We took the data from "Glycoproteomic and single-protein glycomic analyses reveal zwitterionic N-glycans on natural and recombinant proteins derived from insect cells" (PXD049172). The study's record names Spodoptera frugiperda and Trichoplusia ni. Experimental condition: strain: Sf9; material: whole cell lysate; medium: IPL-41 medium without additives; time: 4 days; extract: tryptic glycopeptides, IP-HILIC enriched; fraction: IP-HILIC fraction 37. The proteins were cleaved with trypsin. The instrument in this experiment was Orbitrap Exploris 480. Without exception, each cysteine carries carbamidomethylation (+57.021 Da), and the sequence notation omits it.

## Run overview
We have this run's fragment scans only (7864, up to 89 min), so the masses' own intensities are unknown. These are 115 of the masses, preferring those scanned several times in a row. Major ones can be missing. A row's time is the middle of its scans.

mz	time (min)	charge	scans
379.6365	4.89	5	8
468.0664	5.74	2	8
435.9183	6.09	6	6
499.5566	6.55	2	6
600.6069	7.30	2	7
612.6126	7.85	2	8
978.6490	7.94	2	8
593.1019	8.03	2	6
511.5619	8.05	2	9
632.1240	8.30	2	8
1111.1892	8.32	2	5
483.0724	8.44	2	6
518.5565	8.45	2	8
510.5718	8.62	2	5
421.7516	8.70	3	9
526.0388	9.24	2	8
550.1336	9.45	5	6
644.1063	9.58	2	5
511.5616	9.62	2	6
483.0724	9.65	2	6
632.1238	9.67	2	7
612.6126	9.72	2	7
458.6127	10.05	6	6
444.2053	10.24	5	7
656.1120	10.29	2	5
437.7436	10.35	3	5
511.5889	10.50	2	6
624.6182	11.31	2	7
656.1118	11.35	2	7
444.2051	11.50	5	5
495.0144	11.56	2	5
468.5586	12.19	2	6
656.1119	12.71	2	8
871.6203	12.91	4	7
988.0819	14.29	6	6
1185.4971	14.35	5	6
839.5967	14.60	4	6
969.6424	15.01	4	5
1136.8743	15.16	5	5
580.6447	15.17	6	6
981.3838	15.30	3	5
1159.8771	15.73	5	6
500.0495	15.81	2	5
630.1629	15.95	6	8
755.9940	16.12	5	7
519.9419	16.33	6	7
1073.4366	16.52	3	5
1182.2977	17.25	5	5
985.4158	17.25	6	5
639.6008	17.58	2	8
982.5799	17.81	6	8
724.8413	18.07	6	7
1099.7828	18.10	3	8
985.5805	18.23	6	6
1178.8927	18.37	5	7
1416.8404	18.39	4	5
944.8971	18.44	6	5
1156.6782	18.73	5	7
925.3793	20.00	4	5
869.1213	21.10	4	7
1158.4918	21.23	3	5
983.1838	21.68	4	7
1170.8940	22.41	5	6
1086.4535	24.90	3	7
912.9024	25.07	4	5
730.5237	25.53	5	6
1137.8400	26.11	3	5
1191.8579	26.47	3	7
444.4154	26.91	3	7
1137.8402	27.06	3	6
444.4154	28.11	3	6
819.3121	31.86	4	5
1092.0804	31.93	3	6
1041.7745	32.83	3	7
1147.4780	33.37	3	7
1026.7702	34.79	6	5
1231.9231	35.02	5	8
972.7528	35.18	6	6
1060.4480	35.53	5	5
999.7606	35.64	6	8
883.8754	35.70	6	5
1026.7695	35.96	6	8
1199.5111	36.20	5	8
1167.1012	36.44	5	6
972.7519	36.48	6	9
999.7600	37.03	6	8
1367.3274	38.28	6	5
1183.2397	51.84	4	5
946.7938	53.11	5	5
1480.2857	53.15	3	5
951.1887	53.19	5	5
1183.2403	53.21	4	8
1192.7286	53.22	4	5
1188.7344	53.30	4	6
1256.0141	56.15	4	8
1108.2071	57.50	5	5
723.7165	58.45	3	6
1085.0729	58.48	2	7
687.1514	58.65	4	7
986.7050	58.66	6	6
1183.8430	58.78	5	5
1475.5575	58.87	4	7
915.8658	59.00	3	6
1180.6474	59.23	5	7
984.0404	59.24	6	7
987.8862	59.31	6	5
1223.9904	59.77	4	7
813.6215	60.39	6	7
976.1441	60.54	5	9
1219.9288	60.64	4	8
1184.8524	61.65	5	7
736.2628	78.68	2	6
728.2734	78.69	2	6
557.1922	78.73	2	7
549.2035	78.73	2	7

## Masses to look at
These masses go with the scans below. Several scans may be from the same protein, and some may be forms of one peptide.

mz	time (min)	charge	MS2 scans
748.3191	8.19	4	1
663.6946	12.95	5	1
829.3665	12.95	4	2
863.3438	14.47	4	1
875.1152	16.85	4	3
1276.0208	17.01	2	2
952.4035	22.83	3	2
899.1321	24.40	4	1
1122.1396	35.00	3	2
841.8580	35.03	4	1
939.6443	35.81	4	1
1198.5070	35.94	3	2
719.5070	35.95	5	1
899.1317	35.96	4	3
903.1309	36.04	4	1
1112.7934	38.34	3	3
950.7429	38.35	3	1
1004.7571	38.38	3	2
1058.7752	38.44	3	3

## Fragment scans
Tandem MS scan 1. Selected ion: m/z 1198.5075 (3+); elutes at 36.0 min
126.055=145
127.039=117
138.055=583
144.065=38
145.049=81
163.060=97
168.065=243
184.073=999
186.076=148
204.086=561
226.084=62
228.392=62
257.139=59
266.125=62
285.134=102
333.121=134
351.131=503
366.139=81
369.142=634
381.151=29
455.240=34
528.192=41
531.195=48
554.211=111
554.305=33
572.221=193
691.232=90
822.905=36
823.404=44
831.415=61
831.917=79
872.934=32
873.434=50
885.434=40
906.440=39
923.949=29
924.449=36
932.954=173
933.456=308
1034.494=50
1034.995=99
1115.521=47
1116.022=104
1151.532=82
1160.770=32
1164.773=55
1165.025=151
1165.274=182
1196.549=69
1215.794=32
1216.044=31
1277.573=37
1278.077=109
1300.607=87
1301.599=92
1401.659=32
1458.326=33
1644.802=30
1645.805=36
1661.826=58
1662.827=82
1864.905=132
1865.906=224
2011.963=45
Top hit: HQDLENSIVDHLN(HexNAc4Hex6Fuc1)K as its M+1 isotope
Posterior probability: 0.90
Protein: Tetraspanin (LOC118267210, A0A9R0D1M5)
Assigned peaks:
| m/z | ion |
|---|---|
| 138.055 | ox HexNAc fragment |
| 204.086 | ox HexNAc |
| 933.456 | Y1²⁺ isotope |
| 168.065 | ox HexNAc-2H2O |
| 1865.906 | Y1 isotope |
| 932.954 | Y1²⁺ |
| 186.076 | ox HexNAc-H2O |
| 1864.905 | Y1 |
| 1278.077 | Y5²⁺ isotope |
| 1116.022 | Y3²⁺ isotope |
| 1034.995 | Y2²⁺ isotope |
| 1662.827 | Y0 isotope |
| 1151.532 | b10 |
| 366.139 | ox HexHexNAc |
| 831.917 | Y0²⁺ isotope |
| 1196.549 | Y4²⁺ |
| 266.125 | b2 |
| 831.415 | Y0²⁺ |
| 1661.826 | Y0 |
| 1034.494 | Y2²⁺ |
| 1115.521 | Y3²⁺ |
| 528.192 | ox Hex2HexNAc |
| 144.065 | ox HexNAc fragment |
| 1277.573 | Y5²⁺ |
| 1401.659 | b12 |
| 381.151 | b3 |

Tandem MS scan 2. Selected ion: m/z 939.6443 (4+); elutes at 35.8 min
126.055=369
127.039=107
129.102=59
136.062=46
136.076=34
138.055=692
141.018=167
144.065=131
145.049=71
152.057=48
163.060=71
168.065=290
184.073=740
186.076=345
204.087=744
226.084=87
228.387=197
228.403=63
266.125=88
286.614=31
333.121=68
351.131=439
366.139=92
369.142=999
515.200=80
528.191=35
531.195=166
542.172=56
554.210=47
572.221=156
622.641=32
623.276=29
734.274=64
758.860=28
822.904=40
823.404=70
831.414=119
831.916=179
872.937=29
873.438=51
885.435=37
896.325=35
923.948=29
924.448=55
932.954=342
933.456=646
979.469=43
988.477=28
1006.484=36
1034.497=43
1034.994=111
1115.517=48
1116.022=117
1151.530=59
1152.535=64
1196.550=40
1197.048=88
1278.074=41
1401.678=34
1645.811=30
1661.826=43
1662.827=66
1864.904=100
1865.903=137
Top hit: HQDLENSIVDHLN(HexNAc4Hex7Fuc1)K as its M+1 isotope
Posterior probability: 0.90
Protein: Tetraspanin (LOC118267210, A0A9R0D1M5)
Assigned peaks:
| m/z | ion |
|---|---|
| 204.087 | ox HexNAc |
| 138.055 | ox HexNAc fragment |
| 933.456 | Y1²⁺ isotope |
| 186.076 | ox HexNAc-H2O |
| 932.954 | Y1²⁺ |
| 168.065 | ox HexNAc-2H2O |
| 831.916 | Y0²⁺ isotope |
| 1865.903 | Y1 isotope |
| 144.065 | ox HexNAc fragment |
| 831.414 | Y0²⁺ |
| 1116.022 | Y3²⁺ isotope |
| 1034.994 | Y2²⁺ isotope |
| 1864.904 | Y1 |
| 366.139 | ox HexHexNAc |
| 266.125 | b2 |
| 1197.048 | Y4²⁺ isotope |
| 1662.827 | Y0 isotope |
| 1152.535 | b10 isotope |
| 129.102 | y1-H2O |
| 1151.530 | b10 |
| 1115.517 | Y3²⁺ |
| 1034.497 | Y2²⁺ |
| 1661.826 | Y0 |
| 1196.550 | Y4²⁺ |
| 528.191 | ox Hex2HexNAc |
| 1401.678 | b12 |
| 623.276 | b5 |

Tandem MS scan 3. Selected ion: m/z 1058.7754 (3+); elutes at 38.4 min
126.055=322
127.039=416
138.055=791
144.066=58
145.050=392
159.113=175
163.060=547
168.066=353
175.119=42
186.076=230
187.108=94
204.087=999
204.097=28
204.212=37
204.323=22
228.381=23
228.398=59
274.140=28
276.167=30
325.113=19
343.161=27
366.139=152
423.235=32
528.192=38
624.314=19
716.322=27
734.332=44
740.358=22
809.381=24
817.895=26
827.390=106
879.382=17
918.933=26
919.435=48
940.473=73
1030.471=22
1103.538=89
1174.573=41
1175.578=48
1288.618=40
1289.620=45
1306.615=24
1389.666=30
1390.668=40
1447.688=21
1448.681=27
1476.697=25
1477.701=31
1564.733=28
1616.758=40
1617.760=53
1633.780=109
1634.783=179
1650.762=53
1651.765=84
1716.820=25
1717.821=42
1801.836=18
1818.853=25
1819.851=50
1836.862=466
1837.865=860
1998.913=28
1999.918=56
Top hit: SVSSSTNAYISN(HexNAc2Hex7)FTR
Posterior probability: 0.90
Protein: Glycosylated lysosomal membrane protein A (LOC118274144, A0A9R0DBY8)
Assigned peaks:
| m/z | ion |
|---|---|
| 204.087 | ox HexNAc |
| 1837.865 | Y1 isotope |
| 138.055 | ox HexNAc fragment |
| 1836.862 | Y1 |
| 168.066 | ox HexNAc-2H2O |
| 186.076 | ox HexNAc-H2O |
| 1634.783 | Y0 isotope |
| 159.113 | a2 |
| 366.139 | ox HexHexNAc |
| 1633.780 | Y0 |
| 187.108 | b2 |
| 144.066 | ox HexNAc fragment |
| 919.435 | Y1²⁺ isotope |
| 734.332 | b8 |
| 175.119 | y1 |
| 528.192 | ox Hex2HexNAc |
| 423.235 | y3 |
| 276.167 | y2 |
| 274.140 | b3 |
| 1448.681 | y13 isotope |
| 716.322 | b8-H2O |
| 343.161 | b4-H2O |
| 918.933 | Y1²⁺ |
| 1447.688 | y13 |
| 624.314 | y5 |
| 879.382 | b9-H2O |

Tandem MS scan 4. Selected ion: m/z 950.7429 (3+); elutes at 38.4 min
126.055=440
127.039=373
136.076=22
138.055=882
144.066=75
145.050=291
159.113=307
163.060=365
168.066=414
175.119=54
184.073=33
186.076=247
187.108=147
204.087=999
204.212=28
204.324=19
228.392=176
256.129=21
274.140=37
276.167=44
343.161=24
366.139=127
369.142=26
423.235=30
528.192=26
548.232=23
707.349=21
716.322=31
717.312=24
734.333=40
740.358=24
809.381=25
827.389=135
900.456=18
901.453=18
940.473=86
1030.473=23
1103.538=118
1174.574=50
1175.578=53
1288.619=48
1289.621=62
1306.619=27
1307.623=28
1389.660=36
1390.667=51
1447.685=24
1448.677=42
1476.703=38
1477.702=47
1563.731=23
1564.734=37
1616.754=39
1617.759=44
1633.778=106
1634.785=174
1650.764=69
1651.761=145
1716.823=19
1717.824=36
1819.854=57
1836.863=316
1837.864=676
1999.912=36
Top hit: SVSSSTNAYISN(HexNAc2Hex5)FTR
Posterior probability: 0.90
Protein: Glycosylated lysosomal membrane protein A (LOC118274144, A0A9R0DBY8)
Assigned peaks:
| m/z | ion |
|---|---|
| 204.087 | ox HexNAc |
| 138.055 | ox HexNAc fragment |
| 1837.864 | Y1 isotope |
| 168.066 | ox HexNAc-2H2O |
| 1836.863 | Y1 |
| 159.113 | a2 |
| 186.076 | ox HexNAc-H2O |
| 1634.785 | Y0 isotope |
| 187.108 | b2 |
| 366.139 | ox HexHexNAc |
| 1633.778 | Y0 |
| 144.066 | ox HexNAc fragment |
| 175.119 | y1 |
| 276.167 | y2 |
| 1448.677 | y13 isotope |
| 734.333 | b8 |
| 274.140 | b3 |
| 716.322 | b8-H2O |
| 423.235 | y3 |
| 528.192 | ox Hex2HexNAc |
| 1447.685 | y13 |
| 717.312 | b8-NH3 |
| 343.161 | b4-H2O |
| 136.076 | Y immonium |
| 256.129 | b3-H2O |
| 901.453 | y7 isotope |
| 900.456 | y7 |

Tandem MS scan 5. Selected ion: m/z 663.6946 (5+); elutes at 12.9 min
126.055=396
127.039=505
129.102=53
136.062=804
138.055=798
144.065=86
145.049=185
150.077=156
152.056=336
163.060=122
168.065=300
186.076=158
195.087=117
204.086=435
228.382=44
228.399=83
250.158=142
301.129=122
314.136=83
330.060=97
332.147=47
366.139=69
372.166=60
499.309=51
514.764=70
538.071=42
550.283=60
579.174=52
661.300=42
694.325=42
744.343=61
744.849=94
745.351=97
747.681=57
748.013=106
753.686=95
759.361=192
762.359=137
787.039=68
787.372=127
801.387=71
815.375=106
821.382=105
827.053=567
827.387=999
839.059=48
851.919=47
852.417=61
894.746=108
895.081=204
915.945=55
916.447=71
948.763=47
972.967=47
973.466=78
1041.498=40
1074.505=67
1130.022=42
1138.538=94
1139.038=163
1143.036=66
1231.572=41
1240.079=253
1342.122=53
Top hit: GHHNQTITCQAQNTADRAPR, glycosylated (about 1038 Da of glycan, composition uncertain)
Posterior probability: 0.90
Protein: Irregular chiasm C-roughest protein isoform X1 (LOC118276681, A0A9R0DFW4)
Assigned peaks:
| m/z | ion |
|---|---|
| 827.387 | Y1³⁺ isotope |
| 138.055 | ox HexNAc fragment |
| 827.053 | Y1³⁺ |
| 204.086 | ox HexNAc |
| 168.065 | ox HexNAc-2H2O |
| 1240.079 | Y1²⁺ |
| 895.081 | Y2³⁺ isotope |
| 759.361 | Y0³⁺ |
| 1139.038 | Y0²⁺ isotope |
| 186.076 | ox HexNAc-H2O |
| 250.158 | y4²⁺ |
| 195.087 | b2 |
| 894.746 | Y2³⁺ |
| 745.351 | y13²⁺ isotope |
| 744.849 | y13²⁺ |
| 1138.538 | Y0²⁺ |
| 144.065 | ox HexNAc fragment |
| 314.136 | b3-H2O |
| 973.466 | y17²⁺ isotope |
| 916.447 | y16²⁺ isotope |
| 801.387 | y14²⁺ |
| 514.764 | y9²⁺ |
| 366.139 | ox HexHexNAc |
| 852.417 | y15²⁺ isotope |
| 550.283 | y10²⁺ |
| 915.945 | y16²⁺ |
| 499.309 | y4 |
| 332.147 | b3 |
| 972.967 | y17²⁺ |
| 948.763 | Y3³⁺ |
| 851.919 | y15²⁺ |
| 694.325 | y12²⁺ |
| 1041.498 | y18²⁺ |

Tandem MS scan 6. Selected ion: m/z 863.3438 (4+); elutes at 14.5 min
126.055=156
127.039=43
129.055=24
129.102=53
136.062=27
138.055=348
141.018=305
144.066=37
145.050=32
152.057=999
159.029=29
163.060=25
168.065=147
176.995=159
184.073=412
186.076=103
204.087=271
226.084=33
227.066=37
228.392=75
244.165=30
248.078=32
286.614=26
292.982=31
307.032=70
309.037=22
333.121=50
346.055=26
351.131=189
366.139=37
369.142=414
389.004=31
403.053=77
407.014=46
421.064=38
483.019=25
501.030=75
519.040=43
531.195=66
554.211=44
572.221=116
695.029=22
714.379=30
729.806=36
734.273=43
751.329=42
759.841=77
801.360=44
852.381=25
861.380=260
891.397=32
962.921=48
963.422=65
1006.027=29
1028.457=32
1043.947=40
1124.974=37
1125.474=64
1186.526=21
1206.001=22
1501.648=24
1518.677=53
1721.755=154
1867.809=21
Top hit: AFN(HexNAc4Hex6Fuc1)GTHCVEQAER as its M+1 isotope
Posterior probability: 0.90
Protein: LOW QUALITY PROTEIN: probable G-protein coupled receptor Mth-like 1 (LOC118266977, A0A9R0D120)
Assigned peaks:
| m/z | ion |
|---|---|
| 138.055 | ox HexNAc fragment |
| 204.087 | ox HexNAc |
| 861.380 | Y1²⁺ |
| 1721.755 | Y1 |
| 168.065 | ox HexNAc-2H2O |
| 186.076 | ox HexNAc-H2O |
| 759.841 | Y0²⁺ |
| 963.422 | Y2²⁺ isotope |
| 1125.474 | Y4²⁺ isotope |
| 1518.677 | Y0 |
| 962.921 | Y2²⁺ |
| 1043.947 | Y3²⁺ |
| 1124.974 | Y4²⁺ |
| 144.066 | ox HexNAc fragment |
| 366.139 | ox HexHexNAc |
| 1028.457 | y8 |
| 891.397 | y7 |
| 1206.001 | Y5²⁺ |
| 1186.526 | y10 |
| 1867.809 | Y1+Fuc |

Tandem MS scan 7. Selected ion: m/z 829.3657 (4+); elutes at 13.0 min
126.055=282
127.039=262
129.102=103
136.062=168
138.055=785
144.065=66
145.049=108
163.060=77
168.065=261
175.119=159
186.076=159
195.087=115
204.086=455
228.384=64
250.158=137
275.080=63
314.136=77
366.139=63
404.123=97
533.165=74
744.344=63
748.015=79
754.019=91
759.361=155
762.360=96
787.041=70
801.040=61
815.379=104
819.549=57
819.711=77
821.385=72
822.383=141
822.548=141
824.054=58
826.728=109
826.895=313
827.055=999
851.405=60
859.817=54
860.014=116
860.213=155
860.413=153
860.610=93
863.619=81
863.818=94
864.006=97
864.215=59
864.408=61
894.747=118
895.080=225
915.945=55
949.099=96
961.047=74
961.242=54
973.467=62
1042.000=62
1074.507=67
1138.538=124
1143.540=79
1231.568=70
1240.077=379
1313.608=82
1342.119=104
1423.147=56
Top hit: GHHN(HexNAc2Hex3Fuc1)QTITCQAQNTADRAPR
Posterior probability: 0.90
Protein: Irregular chiasm C-roughest protein isoform X1 (LOC118276681, A0A9R0DFW4)
Assigned peaks:
| m/z | ion |
|---|---|
| 827.055 | Y1³⁺ |
| 138.055 | ox HexNAc fragment |
| 204.086 | ox HexNAc |
| 1240.077 | Y1²⁺ |
| 168.065 | ox HexNAc-2H2O |
| 895.080 | Y2³⁺ isotope |
| 186.076 | ox HexNAc-H2O |
| 175.119 | y1 |
| 759.361 | Y0³⁺ |
| 250.158 | y4²⁺ |
| 1138.538 | Y0²⁺ |
| 894.747 | Y2³⁺ |
| 195.087 | b2 |
| 314.136 | b3-H2O |
| 144.065 | ox HexNAc fragment |
| 366.139 | ox HexHexNAc |
| 915.945 | y16²⁺ |

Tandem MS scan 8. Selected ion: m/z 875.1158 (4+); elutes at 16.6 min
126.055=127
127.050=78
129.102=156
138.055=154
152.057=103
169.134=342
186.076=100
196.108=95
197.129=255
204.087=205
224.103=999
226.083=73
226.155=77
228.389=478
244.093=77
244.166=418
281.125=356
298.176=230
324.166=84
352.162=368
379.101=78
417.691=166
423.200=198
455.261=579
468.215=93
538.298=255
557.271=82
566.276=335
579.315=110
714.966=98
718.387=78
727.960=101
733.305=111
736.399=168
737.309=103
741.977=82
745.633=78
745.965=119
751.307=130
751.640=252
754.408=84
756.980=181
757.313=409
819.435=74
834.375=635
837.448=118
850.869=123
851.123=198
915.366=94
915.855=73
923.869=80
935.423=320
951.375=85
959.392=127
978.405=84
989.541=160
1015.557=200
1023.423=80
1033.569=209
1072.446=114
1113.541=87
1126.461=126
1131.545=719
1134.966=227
Top hit: not identified

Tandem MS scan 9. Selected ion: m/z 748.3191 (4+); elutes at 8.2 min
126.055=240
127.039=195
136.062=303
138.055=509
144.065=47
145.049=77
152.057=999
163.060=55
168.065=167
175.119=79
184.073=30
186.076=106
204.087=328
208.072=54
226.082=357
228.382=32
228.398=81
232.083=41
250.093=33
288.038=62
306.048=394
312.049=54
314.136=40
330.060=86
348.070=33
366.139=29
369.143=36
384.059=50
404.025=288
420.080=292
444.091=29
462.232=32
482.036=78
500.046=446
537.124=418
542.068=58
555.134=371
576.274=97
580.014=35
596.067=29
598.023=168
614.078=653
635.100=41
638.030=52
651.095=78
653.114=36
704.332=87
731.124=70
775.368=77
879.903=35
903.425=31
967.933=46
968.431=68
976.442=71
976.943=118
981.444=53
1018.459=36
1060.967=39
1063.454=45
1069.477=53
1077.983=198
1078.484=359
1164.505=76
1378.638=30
Top hit: GHHNQTITCQAQNTADR carrying about 1038 Da of N-glycan of unsettled composition
Posterior probability: 0.90
Protein: Irregular chiasm C-roughest protein isoform X1 (LOC118276681, A0A9R0DFW4)
Assigned peaks:
| m/z | ion |
|---|---|
| 138.055 | ox HexNAc fragment |
| 1078.484 | Y1²⁺ isotope |
| 204.087 | ox HexNAc |
| 1077.983 | Y1²⁺ |
| 168.065 | ox HexNAc-2H2O |
| 976.943 | Y0²⁺ isotope |
| 186.076 | ox HexNAc-H2O |
| 576.274 | y5 |
| 704.332 | y6 |
| 175.119 | y1 |
| 775.368 | y7 |
| 1164.505 | y10 |
| 976.442 | Y0²⁺ |
| 144.065 | ox HexNAc fragment |
| 1063.454 | y9 |
| 314.136 | b3-H2O |
| 462.232 | y4 |
| 903.425 | y8 |
| 1378.638 | y12 |
| 366.139 | ox HexHexNAc |

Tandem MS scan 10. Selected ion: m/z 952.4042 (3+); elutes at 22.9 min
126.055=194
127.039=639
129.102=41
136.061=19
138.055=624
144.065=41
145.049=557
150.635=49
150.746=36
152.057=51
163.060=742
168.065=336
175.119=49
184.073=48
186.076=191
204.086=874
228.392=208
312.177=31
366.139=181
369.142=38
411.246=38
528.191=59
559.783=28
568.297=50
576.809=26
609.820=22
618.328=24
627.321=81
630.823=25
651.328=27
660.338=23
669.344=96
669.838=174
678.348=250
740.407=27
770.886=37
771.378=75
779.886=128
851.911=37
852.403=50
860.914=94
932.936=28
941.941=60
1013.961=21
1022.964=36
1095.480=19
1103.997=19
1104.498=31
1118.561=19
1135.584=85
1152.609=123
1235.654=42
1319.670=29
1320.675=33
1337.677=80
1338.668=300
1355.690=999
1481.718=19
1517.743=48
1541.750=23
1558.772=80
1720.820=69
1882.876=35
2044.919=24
Top hit: QGINISEVHR with an N-glycan of about 1703 Da, composition not settled
Posterior probability: 0.90
Protein: alpha-1,2-Mannosidase (LOC118263604, A0A9R0CWH2)
Assigned peaks:
| m/z | ion |
|---|---|
| 1355.690 | Y1 |
| 204.086 | ox HexNAc |
| 138.055 | ox HexNAc fragment |
| 168.065 | ox HexNAc-2H2O |
| 678.348 | Y1²⁺ |
| 186.076 | ox HexNAc-H2O |
| 366.139 | ox HexHexNAc |
| 779.886 | Y2²⁺ |
| 1152.609 | Y0 |
| 860.914 | Y3²⁺ |
| 627.321 | y5 |
| 1558.772 | Y2 |
| 1720.820 | Y3 |
| 941.941 | Y4²⁺ |
| 528.191 | ox Hex2HexNAc |
| 175.119 | y1 |
| 144.065 | ox HexNAc fragment |
| 411.246 | y3 |
| 1022.964 | Y5²⁺ |
| 1882.876 | Y4 |
| 312.177 | y2 |
| 740.407 | y6 |
| 576.809 | Y0²⁺ |
| 2044.919 | Y5 |

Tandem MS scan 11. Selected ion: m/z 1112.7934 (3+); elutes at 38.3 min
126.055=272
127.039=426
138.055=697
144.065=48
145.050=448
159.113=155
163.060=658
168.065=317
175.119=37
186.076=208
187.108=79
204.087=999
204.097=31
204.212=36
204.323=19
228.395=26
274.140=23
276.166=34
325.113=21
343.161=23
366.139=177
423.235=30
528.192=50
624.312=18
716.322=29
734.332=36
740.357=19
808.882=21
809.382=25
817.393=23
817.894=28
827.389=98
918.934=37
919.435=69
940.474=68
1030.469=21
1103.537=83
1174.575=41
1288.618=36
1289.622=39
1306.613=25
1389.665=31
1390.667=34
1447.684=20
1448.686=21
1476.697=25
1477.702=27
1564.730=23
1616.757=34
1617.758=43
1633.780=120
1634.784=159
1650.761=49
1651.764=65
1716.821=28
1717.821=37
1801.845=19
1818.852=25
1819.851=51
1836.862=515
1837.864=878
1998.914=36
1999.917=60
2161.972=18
Top hit: SVSSSTNAYISN(HexNAc2Hex8)FTR
Posterior probability: 0.90
Protein: Glycosylated lysosomal membrane protein A (LOC118274144, A0A9R0DBY8)
Assigned peaks:
| m/z | ion |
|---|---|
| 204.087 | ox HexNAc |
| 1837.864 | Y1 isotope |
| 138.055 | ox HexNAc fragment |
| 1836.862 | Y1 |
| 168.065 | ox HexNAc-2H2O |
| 186.076 | ox HexNAc-H2O |
| 366.139 | ox HexHexNAc |
| 1634.784 | Y0 isotope |
| 159.113 | a2 |
| 1633.780 | Y0 |
| 187.108 | b2 |
| 919.435 | Y1²⁺ isotope |
| 528.192 | ox Hex2HexNAc |
| 144.065 | ox HexNAc fragment |
| 175.119 | y1 |
| 918.934 | Y1²⁺ |
| 734.332 | b8 |
| 276.166 | y2 |
| 423.235 | y3 |
| 716.322 | b8-H2O |
| 817.894 | Y0²⁺ isotope |
| 274.140 | b3 |
| 817.393 | Y0²⁺ |
| 343.161 | b4-H2O |
| 1448.686 | y13 isotope |
| 1447.684 | y13 |
| 624.312 | y5 |

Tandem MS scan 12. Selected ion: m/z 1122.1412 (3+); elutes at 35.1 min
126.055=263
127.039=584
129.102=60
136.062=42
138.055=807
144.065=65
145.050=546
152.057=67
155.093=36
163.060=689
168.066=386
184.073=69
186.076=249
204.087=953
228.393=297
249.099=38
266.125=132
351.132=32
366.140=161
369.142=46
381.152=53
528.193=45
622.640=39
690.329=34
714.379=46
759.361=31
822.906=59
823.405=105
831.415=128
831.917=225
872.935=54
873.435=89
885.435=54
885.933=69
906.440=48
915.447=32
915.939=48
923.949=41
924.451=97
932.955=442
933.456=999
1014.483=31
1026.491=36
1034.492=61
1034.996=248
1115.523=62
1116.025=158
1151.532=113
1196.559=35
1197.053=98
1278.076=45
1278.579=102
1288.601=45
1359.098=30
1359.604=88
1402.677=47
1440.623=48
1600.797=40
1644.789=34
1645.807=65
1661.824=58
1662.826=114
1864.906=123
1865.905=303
Top hit: HQDLENSIVDHLN(HexNAc2Hex8)K
Posterior probability: 0.90
Protein: Tetraspanin (LOC118267210, A0A9R0D1M5)
Assigned peaks:
| m/z | ion |
|---|---|
| 204.087 | ox HexNAc |
| 138.055 | ox HexNAc fragment |
| 932.955 | Y1²⁺ |
| 168.066 | ox HexNAc-2H2O |
| 186.076 | ox HexNAc-H2O |
| 831.917 | Y0²⁺ isotope |
| 366.140 | ox HexHexNAc |
| 1116.025 | Y3²⁺ isotope |
| 266.125 | b2 |
| 831.415 | Y0²⁺ |
| 1864.906 | Y1 |
| 1662.826 | Y0 isotope |
| 1151.532 | b10 |
| 1197.053 | Y4²⁺ isotope |
| 144.065 | ox HexNAc fragment |
| 1115.523 | Y3²⁺ |
| 1034.492 | Y2²⁺ |
| 129.102 | y1-H2O |
| 1661.824 | Y0 |
| 381.152 | b3 |
| 1288.601 | b11 |
| 528.193 | ox Hex2HexNAc |
| 249.099 | b2-NH3 |
| 1196.559 | Y4²⁺ |

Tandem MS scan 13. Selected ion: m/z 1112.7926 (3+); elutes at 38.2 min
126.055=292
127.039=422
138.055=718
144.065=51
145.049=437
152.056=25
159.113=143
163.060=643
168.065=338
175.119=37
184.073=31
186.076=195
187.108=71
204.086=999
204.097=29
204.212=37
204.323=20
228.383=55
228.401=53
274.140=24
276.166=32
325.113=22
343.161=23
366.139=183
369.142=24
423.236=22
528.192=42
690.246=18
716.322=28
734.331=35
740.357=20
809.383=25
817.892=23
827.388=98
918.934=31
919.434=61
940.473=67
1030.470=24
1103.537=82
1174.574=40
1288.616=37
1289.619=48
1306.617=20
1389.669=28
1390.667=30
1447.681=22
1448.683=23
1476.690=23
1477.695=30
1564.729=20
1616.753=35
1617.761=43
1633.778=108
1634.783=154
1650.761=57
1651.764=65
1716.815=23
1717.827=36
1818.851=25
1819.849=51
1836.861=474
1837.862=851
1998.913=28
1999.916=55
Top hit: SVSSSTNAYISN(HexNAc2Hex8)FTR
Posterior probability: 0.90
Protein: Glycosylated lysosomal membrane protein A (LOC118274144, A0A9R0DBY8)
Assigned peaks:
| m/z | ion |
|---|---|
| 204.086 | ox HexNAc |
| 1837.862 | Y1 isotope |
| 138.055 | ox HexNAc fragment |
| 1836.861 | Y1 |
| 168.065 | ox HexNAc-2H2O |
| 186.076 | ox HexNAc-H2O |
| 366.139 | ox HexHexNAc |
| 1634.783 | Y0 isotope |
| 159.113 | a2 |
| 1633.778 | Y0 |
| 187.108 | b2 |
| 919.434 | Y1²⁺ isotope |
| 144.065 | ox HexNAc fragment |
| 528.192 | ox Hex2HexNAc |
| 175.119 | y1 |
| 734.331 | b8 |
| 276.166 | y2 |
| 918.934 | Y1²⁺ |
| 716.322 | b8-H2O |
| 274.140 | b3 |
| 1448.683 | y13 isotope |
| 343.161 | b4-H2O |
| 423.236 | y3 |
| 1447.681 | y13 |

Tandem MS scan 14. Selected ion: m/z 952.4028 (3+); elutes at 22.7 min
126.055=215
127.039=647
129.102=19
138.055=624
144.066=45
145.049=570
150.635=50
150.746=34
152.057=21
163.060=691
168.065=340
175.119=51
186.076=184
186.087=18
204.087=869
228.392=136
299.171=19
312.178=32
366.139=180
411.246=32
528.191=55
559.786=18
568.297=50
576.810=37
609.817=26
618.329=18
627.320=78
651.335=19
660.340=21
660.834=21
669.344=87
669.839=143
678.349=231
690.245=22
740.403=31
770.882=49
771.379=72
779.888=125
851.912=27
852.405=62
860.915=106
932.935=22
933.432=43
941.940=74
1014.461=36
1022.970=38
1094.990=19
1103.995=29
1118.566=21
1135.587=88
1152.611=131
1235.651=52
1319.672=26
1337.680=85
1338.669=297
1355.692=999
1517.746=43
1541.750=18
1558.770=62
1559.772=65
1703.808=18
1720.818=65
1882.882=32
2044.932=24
Top hit: QGIN(HexNAc2Hex8)ISEVHR
Posterior probability: 0.90
Protein: alpha-1,2-Mannosidase (LOC118263604, A0A9R0CWH2)
Assigned peaks:
| m/z | ion |
|---|---|
| 1355.692 | Y1 |
| 204.087 | ox HexNAc |
| 138.055 | ox HexNAc fragment |
| 168.065 | ox HexNAc-2H2O |
| 678.349 | Y1²⁺ |
| 186.076 | ox HexNAc-H2O |
| 366.139 | ox HexHexNAc |
| 1152.611 | Y0 |
| 779.888 | Y2²⁺ |
| 860.915 | Y3²⁺ |
| 627.320 | y5 |
| 941.940 | Y4²⁺ |
| 1720.818 | Y3 |
| 1559.772 | Y2 isotope |
| 1558.770 | Y2 |
| 528.191 | ox Hex2HexNAc |
| 175.119 | y1 |
| 144.066 | ox HexNAc fragment |
| 1022.970 | Y5²⁺ |
| 576.810 | Y0²⁺ |
| 1882.882 | Y4 |
| 411.246 | y3 |
| 312.178 | y2 |
| 740.403 | y6 |
| 2044.932 | Y5 |
| 299.171 | b3 |
| 186.087 | b2 |

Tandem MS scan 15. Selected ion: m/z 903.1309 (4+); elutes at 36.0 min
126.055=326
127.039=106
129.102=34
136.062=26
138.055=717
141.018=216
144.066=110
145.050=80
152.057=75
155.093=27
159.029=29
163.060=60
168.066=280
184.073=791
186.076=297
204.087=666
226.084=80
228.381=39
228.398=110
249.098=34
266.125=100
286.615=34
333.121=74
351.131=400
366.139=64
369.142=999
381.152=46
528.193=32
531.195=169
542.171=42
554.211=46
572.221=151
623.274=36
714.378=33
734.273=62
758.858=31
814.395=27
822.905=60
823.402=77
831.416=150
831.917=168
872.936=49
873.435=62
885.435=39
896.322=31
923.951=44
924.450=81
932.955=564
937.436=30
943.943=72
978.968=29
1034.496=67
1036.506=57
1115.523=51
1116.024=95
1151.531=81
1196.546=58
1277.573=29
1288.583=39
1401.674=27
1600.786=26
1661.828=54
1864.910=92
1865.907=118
Top hit: HQDLENSIVDHLNK, glycosylated (about 1947 Da of glycan, composition uncertain), taking the precursor as the M+1 isotope peak
Posterior probability: 0.90
Protein: Tetraspanin (LOC118267210, A0A9R0D1M5)
Assigned peaks:
| m/z | ion |
|---|---|
| 138.055 | ox HexNAc fragment |
| 204.087 | ox HexNAc |
| 932.955 | Y1²⁺ |
| 186.076 | ox HexNAc-H2O |
| 168.066 | ox HexNAc-2H2O |
| 831.917 | Y0²⁺ isotope |
| 831.416 | Y0²⁺ |
| 1865.907 | Y1 isotope |
| 144.066 | ox HexNAc fragment |
| 266.125 | b2 |
| 1116.024 | Y3²⁺ isotope |
| 1864.910 | Y1 |
| 1151.531 | b10 |
| 1034.496 | Y2²⁺ |
| 366.139 | ox HexHexNAc |
| 1196.546 | Y4²⁺ |
| 1036.506 | b9 |
| 1661.828 | Y0 |
| 1115.523 | Y3²⁺ |
| 381.152 | b3 |
| 1288.583 | b11 |
| 623.274 | b5 |
| 249.098 | b2-NH3 |
| 129.102 | y1-H2O |
| 528.193 | ox Hex2HexNAc |
| 937.436 | b8 |
| 1277.573 | Y5²⁺ |
| 1401.674 | b12 |

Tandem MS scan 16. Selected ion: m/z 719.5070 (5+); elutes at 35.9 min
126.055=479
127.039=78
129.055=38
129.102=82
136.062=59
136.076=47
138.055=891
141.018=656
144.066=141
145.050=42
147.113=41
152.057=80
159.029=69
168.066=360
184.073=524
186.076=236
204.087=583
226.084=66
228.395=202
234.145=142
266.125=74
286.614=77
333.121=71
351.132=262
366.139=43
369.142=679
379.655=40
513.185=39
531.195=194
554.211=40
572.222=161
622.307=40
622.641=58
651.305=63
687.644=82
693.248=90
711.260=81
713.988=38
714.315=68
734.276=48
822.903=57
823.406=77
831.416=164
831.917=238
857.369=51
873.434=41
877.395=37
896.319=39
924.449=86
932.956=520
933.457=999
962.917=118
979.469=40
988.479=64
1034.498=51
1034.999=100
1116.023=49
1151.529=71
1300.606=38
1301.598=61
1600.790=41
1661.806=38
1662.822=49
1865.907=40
Top hit: HQDLENSIVDHLN(HexNAc4Hex6Fuc1)K as its M+1 isotope
Posterior probability: 0.90
Protein: Tetraspanin (LOC118267210, A0A9R0D1M5)
Assigned peaks:
| m/z | ion |
|---|---|
| 933.457 | Y1²⁺ isotope |
| 138.055 | ox HexNAc fragment |
| 204.087 | ox HexNAc |
| 932.956 | Y1²⁺ |
| 168.066 | ox HexNAc-2H2O |
| 831.917 | Y0²⁺ isotope |
| 186.076 | ox HexNAc-H2O |
| 831.416 | Y0²⁺ |
| 144.066 | ox HexNAc fragment |
| 1034.999 | Y2²⁺ isotope |
| 129.102 | y1-H2O |
| 266.125 | b2 |
| 1151.529 | b10 |
| 622.641 | Y1³⁺ isotope |
| 1034.498 | Y2²⁺ |
| 1662.822 | Y0 isotope |
| 366.139 | ox HexHexNAc |
| 147.113 | y1 |
| 622.307 | Y1³⁺ |
| 1661.806 | Y0 |

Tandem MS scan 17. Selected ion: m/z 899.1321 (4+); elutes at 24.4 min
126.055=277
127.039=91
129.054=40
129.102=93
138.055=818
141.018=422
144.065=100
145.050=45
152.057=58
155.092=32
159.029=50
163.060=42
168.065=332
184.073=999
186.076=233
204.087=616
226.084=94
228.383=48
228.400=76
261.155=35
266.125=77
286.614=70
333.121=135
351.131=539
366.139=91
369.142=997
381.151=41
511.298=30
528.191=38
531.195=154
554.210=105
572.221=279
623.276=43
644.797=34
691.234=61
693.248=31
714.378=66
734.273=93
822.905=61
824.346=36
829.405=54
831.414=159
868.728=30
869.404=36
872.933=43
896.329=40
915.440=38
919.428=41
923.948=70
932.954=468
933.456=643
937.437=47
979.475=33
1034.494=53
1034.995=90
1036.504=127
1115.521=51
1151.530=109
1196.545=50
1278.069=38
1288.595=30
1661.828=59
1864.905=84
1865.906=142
Top hit: HQDLENSIVDHLNK carrying about 1931 Da of N-glycan of unsettled composition, taking the precursor as the M+1 isotope peak
Posterior probability: 0.90
Protein: Tetraspanin (LOC118267210, A0A9R0D1M5)
Assigned peaks:
| m/z | ion |
|---|---|
| 138.055 | ox HexNAc fragment |
| 933.456 | Y1²⁺ isotope |
| 204.087 | ox HexNAc |
| 932.954 | Y1²⁺ |
| 168.065 | ox HexNAc-2H2O |
| 186.076 | ox HexNAc-H2O |
| 831.414 | Y0²⁺ |
| 1865.906 | Y1 isotope |
| 1036.504 | b9 |
| 1151.530 | b10 |
| 144.065 | ox HexNAc fragment |
| 129.102 | y1-H2O |
| 366.139 | ox HexHexNAc |
| 1034.995 | Y2²⁺ isotope |
| 1864.905 | Y1 |
| 266.125 | b2 |
| 1661.828 | Y0 |
| 1034.494 | Y2²⁺ |
| 1115.521 | Y3²⁺ |
| 1196.545 | Y4²⁺ |
| 937.437 | b8 |
| 623.276 | b5 |
| 919.428 | b8-H2O |
| 381.151 | b3 |
| 528.191 | ox Hex2HexNAc |
| 824.346 | b7 |
| 261.155 | y2 |
| 644.797 | b11²⁺ |
| 511.298 | y4 |
| 1288.595 | b11 |

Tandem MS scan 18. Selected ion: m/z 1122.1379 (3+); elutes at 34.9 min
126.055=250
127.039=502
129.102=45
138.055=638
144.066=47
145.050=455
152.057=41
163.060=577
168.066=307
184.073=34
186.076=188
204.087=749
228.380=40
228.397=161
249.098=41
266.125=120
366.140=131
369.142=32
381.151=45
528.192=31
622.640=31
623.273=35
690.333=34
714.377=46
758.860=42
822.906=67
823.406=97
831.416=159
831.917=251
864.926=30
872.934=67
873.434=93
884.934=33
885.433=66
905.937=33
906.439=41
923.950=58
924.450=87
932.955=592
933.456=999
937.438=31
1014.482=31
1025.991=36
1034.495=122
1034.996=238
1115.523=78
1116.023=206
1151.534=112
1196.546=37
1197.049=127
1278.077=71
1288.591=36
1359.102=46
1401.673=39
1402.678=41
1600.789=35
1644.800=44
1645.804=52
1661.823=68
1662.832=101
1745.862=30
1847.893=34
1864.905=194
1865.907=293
Top hit: HQDLENSIVDHLN(HexNAc2Hex8)K
Posterior probability: 0.90
Protein: Tetraspanin (LOC118267210, A0A9R0D1M5)
Assigned peaks:
| m/z | ion |
|---|---|
| 933.456 | Y1²⁺ isotope |
| 204.087 | ox HexNAc |
| 138.055 | ox HexNAc fragment |
| 932.955 | Y1²⁺ |
| 168.066 | ox HexNAc-2H2O |
| 1865.907 | Y1 isotope |
| 831.917 | Y0²⁺ isotope |
| 1034.996 | Y2²⁺ isotope |
| 1864.905 | Y1 |
| 186.076 | ox HexNAc-H2O |
| 831.416 | Y0²⁺ |
| 366.140 | ox HexHexNAc |
| 1034.495 | Y2²⁺ |
| 266.125 | b2 |
| 1151.534 | b10 |
| 1662.832 | Y0 isotope |
| 1115.523 | Y3²⁺ |
| 1661.823 | Y0 |
| 144.066 | ox HexNAc fragment |
| 129.102 | y1-H2O |
| 381.151 | b3 |
| 249.098 | b2-NH3 |
| 1402.678 | b12 isotope |
| 1401.673 | b12 |
| 1196.546 | Y4²⁺ |
| 1288.591 | b11 |
| 623.273 | b5 |
| 528.192 | ox Hex2HexNAc |
| 937.438 | b8 |

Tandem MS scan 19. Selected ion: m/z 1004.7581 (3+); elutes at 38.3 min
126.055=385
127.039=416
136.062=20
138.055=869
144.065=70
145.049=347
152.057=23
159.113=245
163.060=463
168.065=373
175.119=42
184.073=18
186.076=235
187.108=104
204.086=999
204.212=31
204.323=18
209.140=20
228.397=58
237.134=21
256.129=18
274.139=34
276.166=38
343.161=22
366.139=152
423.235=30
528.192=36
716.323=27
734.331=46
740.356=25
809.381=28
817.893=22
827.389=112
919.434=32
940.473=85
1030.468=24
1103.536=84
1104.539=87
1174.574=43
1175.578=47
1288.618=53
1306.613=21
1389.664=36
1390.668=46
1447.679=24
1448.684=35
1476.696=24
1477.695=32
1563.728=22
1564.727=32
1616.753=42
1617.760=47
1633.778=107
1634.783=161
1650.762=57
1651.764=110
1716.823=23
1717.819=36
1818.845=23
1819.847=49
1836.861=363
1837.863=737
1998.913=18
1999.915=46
Top hit: SVSSSTNAYISN(HexNAc2Hex6)FTR
Posterior probability: 0.90
Protein: Glycosylated lysosomal membrane protein A (LOC118274144, A0A9R0DBY8)
Assigned peaks:
| m/z | ion |
|---|---|
| 204.086 | ox HexNAc |
| 138.055 | ox HexNAc fragment |
| 1837.863 | Y1 isotope |
| 168.065 | ox HexNAc-2H2O |
| 1836.861 | Y1 |
| 159.113 | a2 |
| 186.076 | ox HexNAc-H2O |
| 1634.783 | Y0 isotope |
| 366.139 | ox HexHexNAc |
| 1633.778 | Y0 |
| 187.108 | b2 |
| 144.065 | ox HexNAc fragment |
| 734.331 | b8 |
| 175.119 | y1 |
| 276.166 | y2 |
| 528.192 | ox Hex2HexNAc |
| 1448.684 | y13 isotope |
| 274.139 | b3 |
| 423.235 | y3 |
| 716.323 | b8-H2O |
| 1447.679 | y13 |
| 343.161 | b4-H2O |
| 256.129 | b3-H2O |

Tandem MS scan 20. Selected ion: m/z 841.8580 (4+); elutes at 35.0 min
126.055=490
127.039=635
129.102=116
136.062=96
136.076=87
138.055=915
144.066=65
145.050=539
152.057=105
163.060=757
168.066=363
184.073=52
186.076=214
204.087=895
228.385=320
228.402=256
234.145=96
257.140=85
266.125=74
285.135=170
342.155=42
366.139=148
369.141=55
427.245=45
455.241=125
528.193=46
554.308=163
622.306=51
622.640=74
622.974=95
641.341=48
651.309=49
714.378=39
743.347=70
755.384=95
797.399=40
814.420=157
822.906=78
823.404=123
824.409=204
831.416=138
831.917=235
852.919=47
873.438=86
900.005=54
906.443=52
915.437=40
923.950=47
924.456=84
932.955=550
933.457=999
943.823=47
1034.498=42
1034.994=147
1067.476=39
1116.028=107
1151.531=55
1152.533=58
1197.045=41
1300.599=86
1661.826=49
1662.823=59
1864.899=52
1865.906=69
Top hit: HQDLENSIVDHLN(HexNAc2Hex8)K
Posterior probability: 0.90
Protein: Tetraspanin (LOC118267210, A0A9R0D1M5)
Assigned peaks:
| m/z | ion |
|---|---|
| 933.457 | Y1²⁺ isotope |
| 138.055 | ox HexNAc fragment |
| 204.087 | ox HexNAc |
| 932.955 | Y1²⁺ |
| 168.066 | ox HexNAc-2H2O |
| 831.917 | Y0²⁺ isotope |
| 186.076 | ox HexNAc-H2O |
| 366.139 | ox HexHexNAc |
| 831.416 | Y0²⁺ |
| 129.102 | y1-H2O |
| 622.974 | Y1³⁺ 2nd isotope |
| 266.125 | b2 |
| 622.640 | Y1³⁺ isotope |
| 1865.906 | Y1 isotope |
| 144.066 | ox HexNAc fragment |
| 1662.823 | Y0 isotope |
| 1152.533 | b10 isotope |
| 1151.531 | b10 |
| 1864.899 | Y1 |
| 622.306 | Y1³⁺ |
| 1661.826 | Y0 |
| 641.341 | y11²⁺ |
| 528.193 | ox Hex2HexNAc |
| 1034.498 | Y2²⁺ |

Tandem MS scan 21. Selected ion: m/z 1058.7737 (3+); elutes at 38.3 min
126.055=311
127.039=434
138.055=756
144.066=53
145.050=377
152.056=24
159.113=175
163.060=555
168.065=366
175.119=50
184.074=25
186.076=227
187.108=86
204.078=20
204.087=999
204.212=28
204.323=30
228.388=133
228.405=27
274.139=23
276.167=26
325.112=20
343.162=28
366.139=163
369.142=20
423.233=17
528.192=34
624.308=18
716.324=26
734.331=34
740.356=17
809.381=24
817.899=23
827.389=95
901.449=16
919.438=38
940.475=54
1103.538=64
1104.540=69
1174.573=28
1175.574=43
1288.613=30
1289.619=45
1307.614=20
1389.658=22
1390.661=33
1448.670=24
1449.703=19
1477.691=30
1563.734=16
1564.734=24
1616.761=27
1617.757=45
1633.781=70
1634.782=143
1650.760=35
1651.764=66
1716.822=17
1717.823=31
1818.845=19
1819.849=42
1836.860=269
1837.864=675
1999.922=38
Top hit: SVSSSTNAYISN(HexNAc2Hex7)FTR
Posterior probability: 0.90
Protein: Glycosylated lysosomal membrane protein A (LOC118274144, A0A9R0DBY8)
Assigned peaks:
| m/z | ion |
|---|---|
| 204.087 | ox HexNAc |
| 138.055 | ox HexNAc fragment |
| 168.065 | ox HexNAc-2H2O |
| 1836.860 | Y1 |
| 186.076 | ox HexNAc-H2O |
| 159.113 | a2 |
| 366.139 | ox HexHexNAc |
| 187.108 | b2 |
| 1633.781 | Y0 |
| 144.066 | ox HexNAc fragment |
| 175.119 | y1 |
| 528.192 | ox Hex2HexNAc |
| 734.331 | b8 |
| 343.162 | b4-H2O |
| 276.167 | y2 |
| 716.324 | b8-H2O |
| 274.139 | b3 |
| 624.308 | y5 |
| 423.233 | y3 |

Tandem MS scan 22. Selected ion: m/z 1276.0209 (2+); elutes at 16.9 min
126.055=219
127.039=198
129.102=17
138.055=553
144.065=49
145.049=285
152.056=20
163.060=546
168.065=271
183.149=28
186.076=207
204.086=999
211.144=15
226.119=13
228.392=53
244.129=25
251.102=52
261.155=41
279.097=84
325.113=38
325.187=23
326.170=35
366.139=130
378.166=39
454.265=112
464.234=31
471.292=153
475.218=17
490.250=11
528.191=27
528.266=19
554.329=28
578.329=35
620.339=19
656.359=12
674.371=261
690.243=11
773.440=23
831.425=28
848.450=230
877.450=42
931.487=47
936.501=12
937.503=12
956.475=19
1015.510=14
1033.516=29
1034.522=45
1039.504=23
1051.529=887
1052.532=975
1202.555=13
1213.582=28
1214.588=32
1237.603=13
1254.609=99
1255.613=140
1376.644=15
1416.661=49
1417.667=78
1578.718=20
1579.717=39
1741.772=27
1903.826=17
Top hit: DYVPIN(HexNAc2Hex8)K
Posterior probability: 0.90
Protein: SFRICE_027297 (SFRICE_027297, A0A2H1VG74)
Assigned peaks:
| m/z | ion |
|---|---|
| 204.086 | ox HexNAc |
| 1052.532 | Y1 isotope |
| 1051.529 | Y1 |
| 138.055 | ox HexNAc fragment |
| 168.065 | ox HexNAc-2H2O |
| 848.450 | Y0 |
| 186.076 | ox HexNAc-H2O |
| 471.292 | y4 |
| 1255.613 | Y2 isotope |
| 366.139 | ox HexHexNAc |
| 454.265 | y4-NH3 |
| 1254.609 | Y2 |
| 279.097 | b2 |
| 1417.667 | Y3 isotope |
| 251.102 | a2 |
| 144.065 | ox HexNAc fragment |
| 1416.661 | Y3 |
| 261.155 | y2 |
| 378.166 | b3 |
| 183.149 | internal PI-CO |
| 528.191 | ox Hex2HexNAc |
| 244.129 | y2-NH3 |
| 325.187 | internal PIN |
| 1578.718 | Y4 |
| 129.102 | y1-H2O |
| 475.218 | b4 |
| 211.144 | internal PI |

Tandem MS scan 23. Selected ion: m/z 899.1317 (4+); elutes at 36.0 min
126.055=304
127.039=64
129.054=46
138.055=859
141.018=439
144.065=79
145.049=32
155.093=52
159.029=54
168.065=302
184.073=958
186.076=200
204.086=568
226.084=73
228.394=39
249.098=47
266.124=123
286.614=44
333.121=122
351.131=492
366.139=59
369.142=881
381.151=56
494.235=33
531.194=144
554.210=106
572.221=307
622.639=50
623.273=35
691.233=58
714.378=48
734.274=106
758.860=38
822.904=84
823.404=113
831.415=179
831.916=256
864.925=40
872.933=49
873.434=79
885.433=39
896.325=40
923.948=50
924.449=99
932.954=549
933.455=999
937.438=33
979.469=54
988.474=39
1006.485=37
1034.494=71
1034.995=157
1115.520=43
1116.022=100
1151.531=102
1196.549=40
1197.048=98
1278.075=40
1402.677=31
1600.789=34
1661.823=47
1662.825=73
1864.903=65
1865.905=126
Top hit: HQDLENSIVDHLN(HexNAc4Hex6Fuc1)K as its M+1 isotope
Posterior probability: 0.90
Protein: Tetraspanin (LOC118267210, A0A9R0D1M5)
Assigned peaks:
| m/z | ion |
|---|---|
| 933.455 | Y1²⁺ isotope |
| 138.055 | ox HexNAc fragment |
| 204.086 | ox HexNAc |
| 932.954 | Y1²⁺ |
| 168.065 | ox HexNAc-2H2O |
| 831.916 | Y0²⁺ isotope |
| 186.076 | ox HexNAc-H2O |
| 831.415 | Y0²⁺ |
| 1034.995 | Y2²⁺ isotope |
| 1865.905 | Y1 isotope |
| 266.124 | b2 |
| 1151.531 | b10 |
| 1116.022 | Y3²⁺ isotope |
| 1197.048 | Y4²⁺ isotope |
| 144.065 | ox HexNAc fragment |
| 1662.825 | Y0 isotope |
| 1034.494 | Y2²⁺ |
| 1864.903 | Y1 |
| 366.139 | ox HexHexNAc |
| 381.151 | b3 |
| 1661.823 | Y0 |
| 249.098 | b2-NH3 |
| 1115.520 | Y3²⁺ |
| 1196.549 | Y4²⁺ |
| 623.273 | b5 |
| 494.235 | b4 |
| 937.438 | b8 |

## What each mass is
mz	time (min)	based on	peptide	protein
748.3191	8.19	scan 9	GHHNQTITCQAQNTADR carrying about 1038 Da of N-glycan of unsettled composition	Irregular chiasm C-roughest protein isoform X1 (A0A9R0DFW4)
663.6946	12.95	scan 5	GHHNQTITCQAQNTADRAPR carrying about 1038 Da of N-glycan of unsettled composition	Irregular chiasm C-roughest protein isoform X1 (A0A9R0DFW4)
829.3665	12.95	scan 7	GHHN(HexNAc2Hex3Fuc1)QTITCQAQNTADRAPR	Irregular chiasm C-roughest protein isoform X1 (A0A9R0DFW4)
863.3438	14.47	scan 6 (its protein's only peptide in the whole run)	AFN(HexNAc4Hex6Fuc1)GTHCVEQAER as its M+1 isotope	LOW QUALITY PROTEIN: probable G-protein coupled receptor Mth-like 1 (A0A9R0D120) (rests on one peptide)
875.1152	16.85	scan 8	unlabelled	-
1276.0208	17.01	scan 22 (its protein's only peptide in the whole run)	DYVPIN(HexNAc2Hex8)K	SFRICE_027297 (A0A2H1VG74) (rests on one peptide)
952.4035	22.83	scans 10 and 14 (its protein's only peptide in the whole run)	QGINISEVHR, glycosylated (about 1703 Da of glycan, composition uncertain)	alpha-1,2-Mannosidase (A0A9R0CWH2) (rests on one peptide)
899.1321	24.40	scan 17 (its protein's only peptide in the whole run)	HQDLENSIVDHLNK, glycosylated (about 1931 Da of glycan, composition uncertain), taking the precursor as the M+1 isotope peak	Tetraspanin (A0A9R0D1M5) (rests on one peptide)
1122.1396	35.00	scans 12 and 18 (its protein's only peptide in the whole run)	HQDLENSIVDHLN(HexNAc2Hex8)K	Tetraspanin (A0A9R0D1M5) (rests on one peptide)
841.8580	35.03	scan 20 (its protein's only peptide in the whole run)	HQDLENSIVDHLN(HexNAc2Hex8)K	Tetraspanin (A0A9R0D1M5) (rests on one peptide)
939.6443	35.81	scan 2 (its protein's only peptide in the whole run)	HQDLENSIVDHLN(HexNAc4Hex7Fuc1)K as its M+1 isotope	Tetraspanin (A0A9R0D1M5) (rests on one peptide)
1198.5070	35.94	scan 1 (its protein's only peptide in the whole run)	HQDLENSIVDHLN(HexNAc4Hex6Fuc1)K as its M+1 isotope	Tetraspanin (A0A9R0D1M5) (rests on one peptide)
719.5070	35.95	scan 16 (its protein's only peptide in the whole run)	HQDLENSIVDHLN(HexNAc4Hex6Fuc1)K as its M+1 isotope	Tetraspanin (A0A9R0D1M5) (rests on one peptide)
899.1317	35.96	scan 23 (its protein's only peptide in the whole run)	HQDLENSIVDHLN(HexNAc4Hex6Fuc1)K as its M+1 isotope	Tetraspanin (A0A9R0D1M5) (rests on one peptide)
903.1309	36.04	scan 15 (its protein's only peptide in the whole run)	HQDLENSIVDHLNK carrying about 1947 Da of N-glycan of unsettled composition, taking the precursor as the M+1 isotope peak	Tetraspanin (A0A9R0D1M5) (rests on one peptide)
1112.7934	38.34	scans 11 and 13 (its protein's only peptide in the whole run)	SVSSSTNAYISN(HexNAc2Hex8)FTR	Glycosylated lysosomal membrane protein A (A0A9R0DBY8) (rests on one peptide)
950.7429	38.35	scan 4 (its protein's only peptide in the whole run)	SVSSSTNAYISN(HexNAc2Hex5)FTR	Glycosylated lysosomal membrane protein A (A0A9R0DBY8) (rests on one peptide)
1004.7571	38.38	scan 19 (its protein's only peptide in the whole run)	SVSSSTNAYISN(HexNAc2Hex6)FTR	Glycosylated lysosomal membrane protein A (A0A9R0DBY8) (rests on one peptide)
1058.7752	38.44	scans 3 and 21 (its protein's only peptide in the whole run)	SVSSSTNAYISN(HexNAc2Hex7)FTR	Glycosylated lysosomal membrane protein A (A0A9R0DBY8) (rests on one peptide)

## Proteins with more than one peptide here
- Scans 5, 7 and 9: 2 peptides of Irregular chiasm C-roughest protein isoform X1 (LOC118276681, A0A9R0DFW4). These scans cover residues 240-259 of its 838 residues.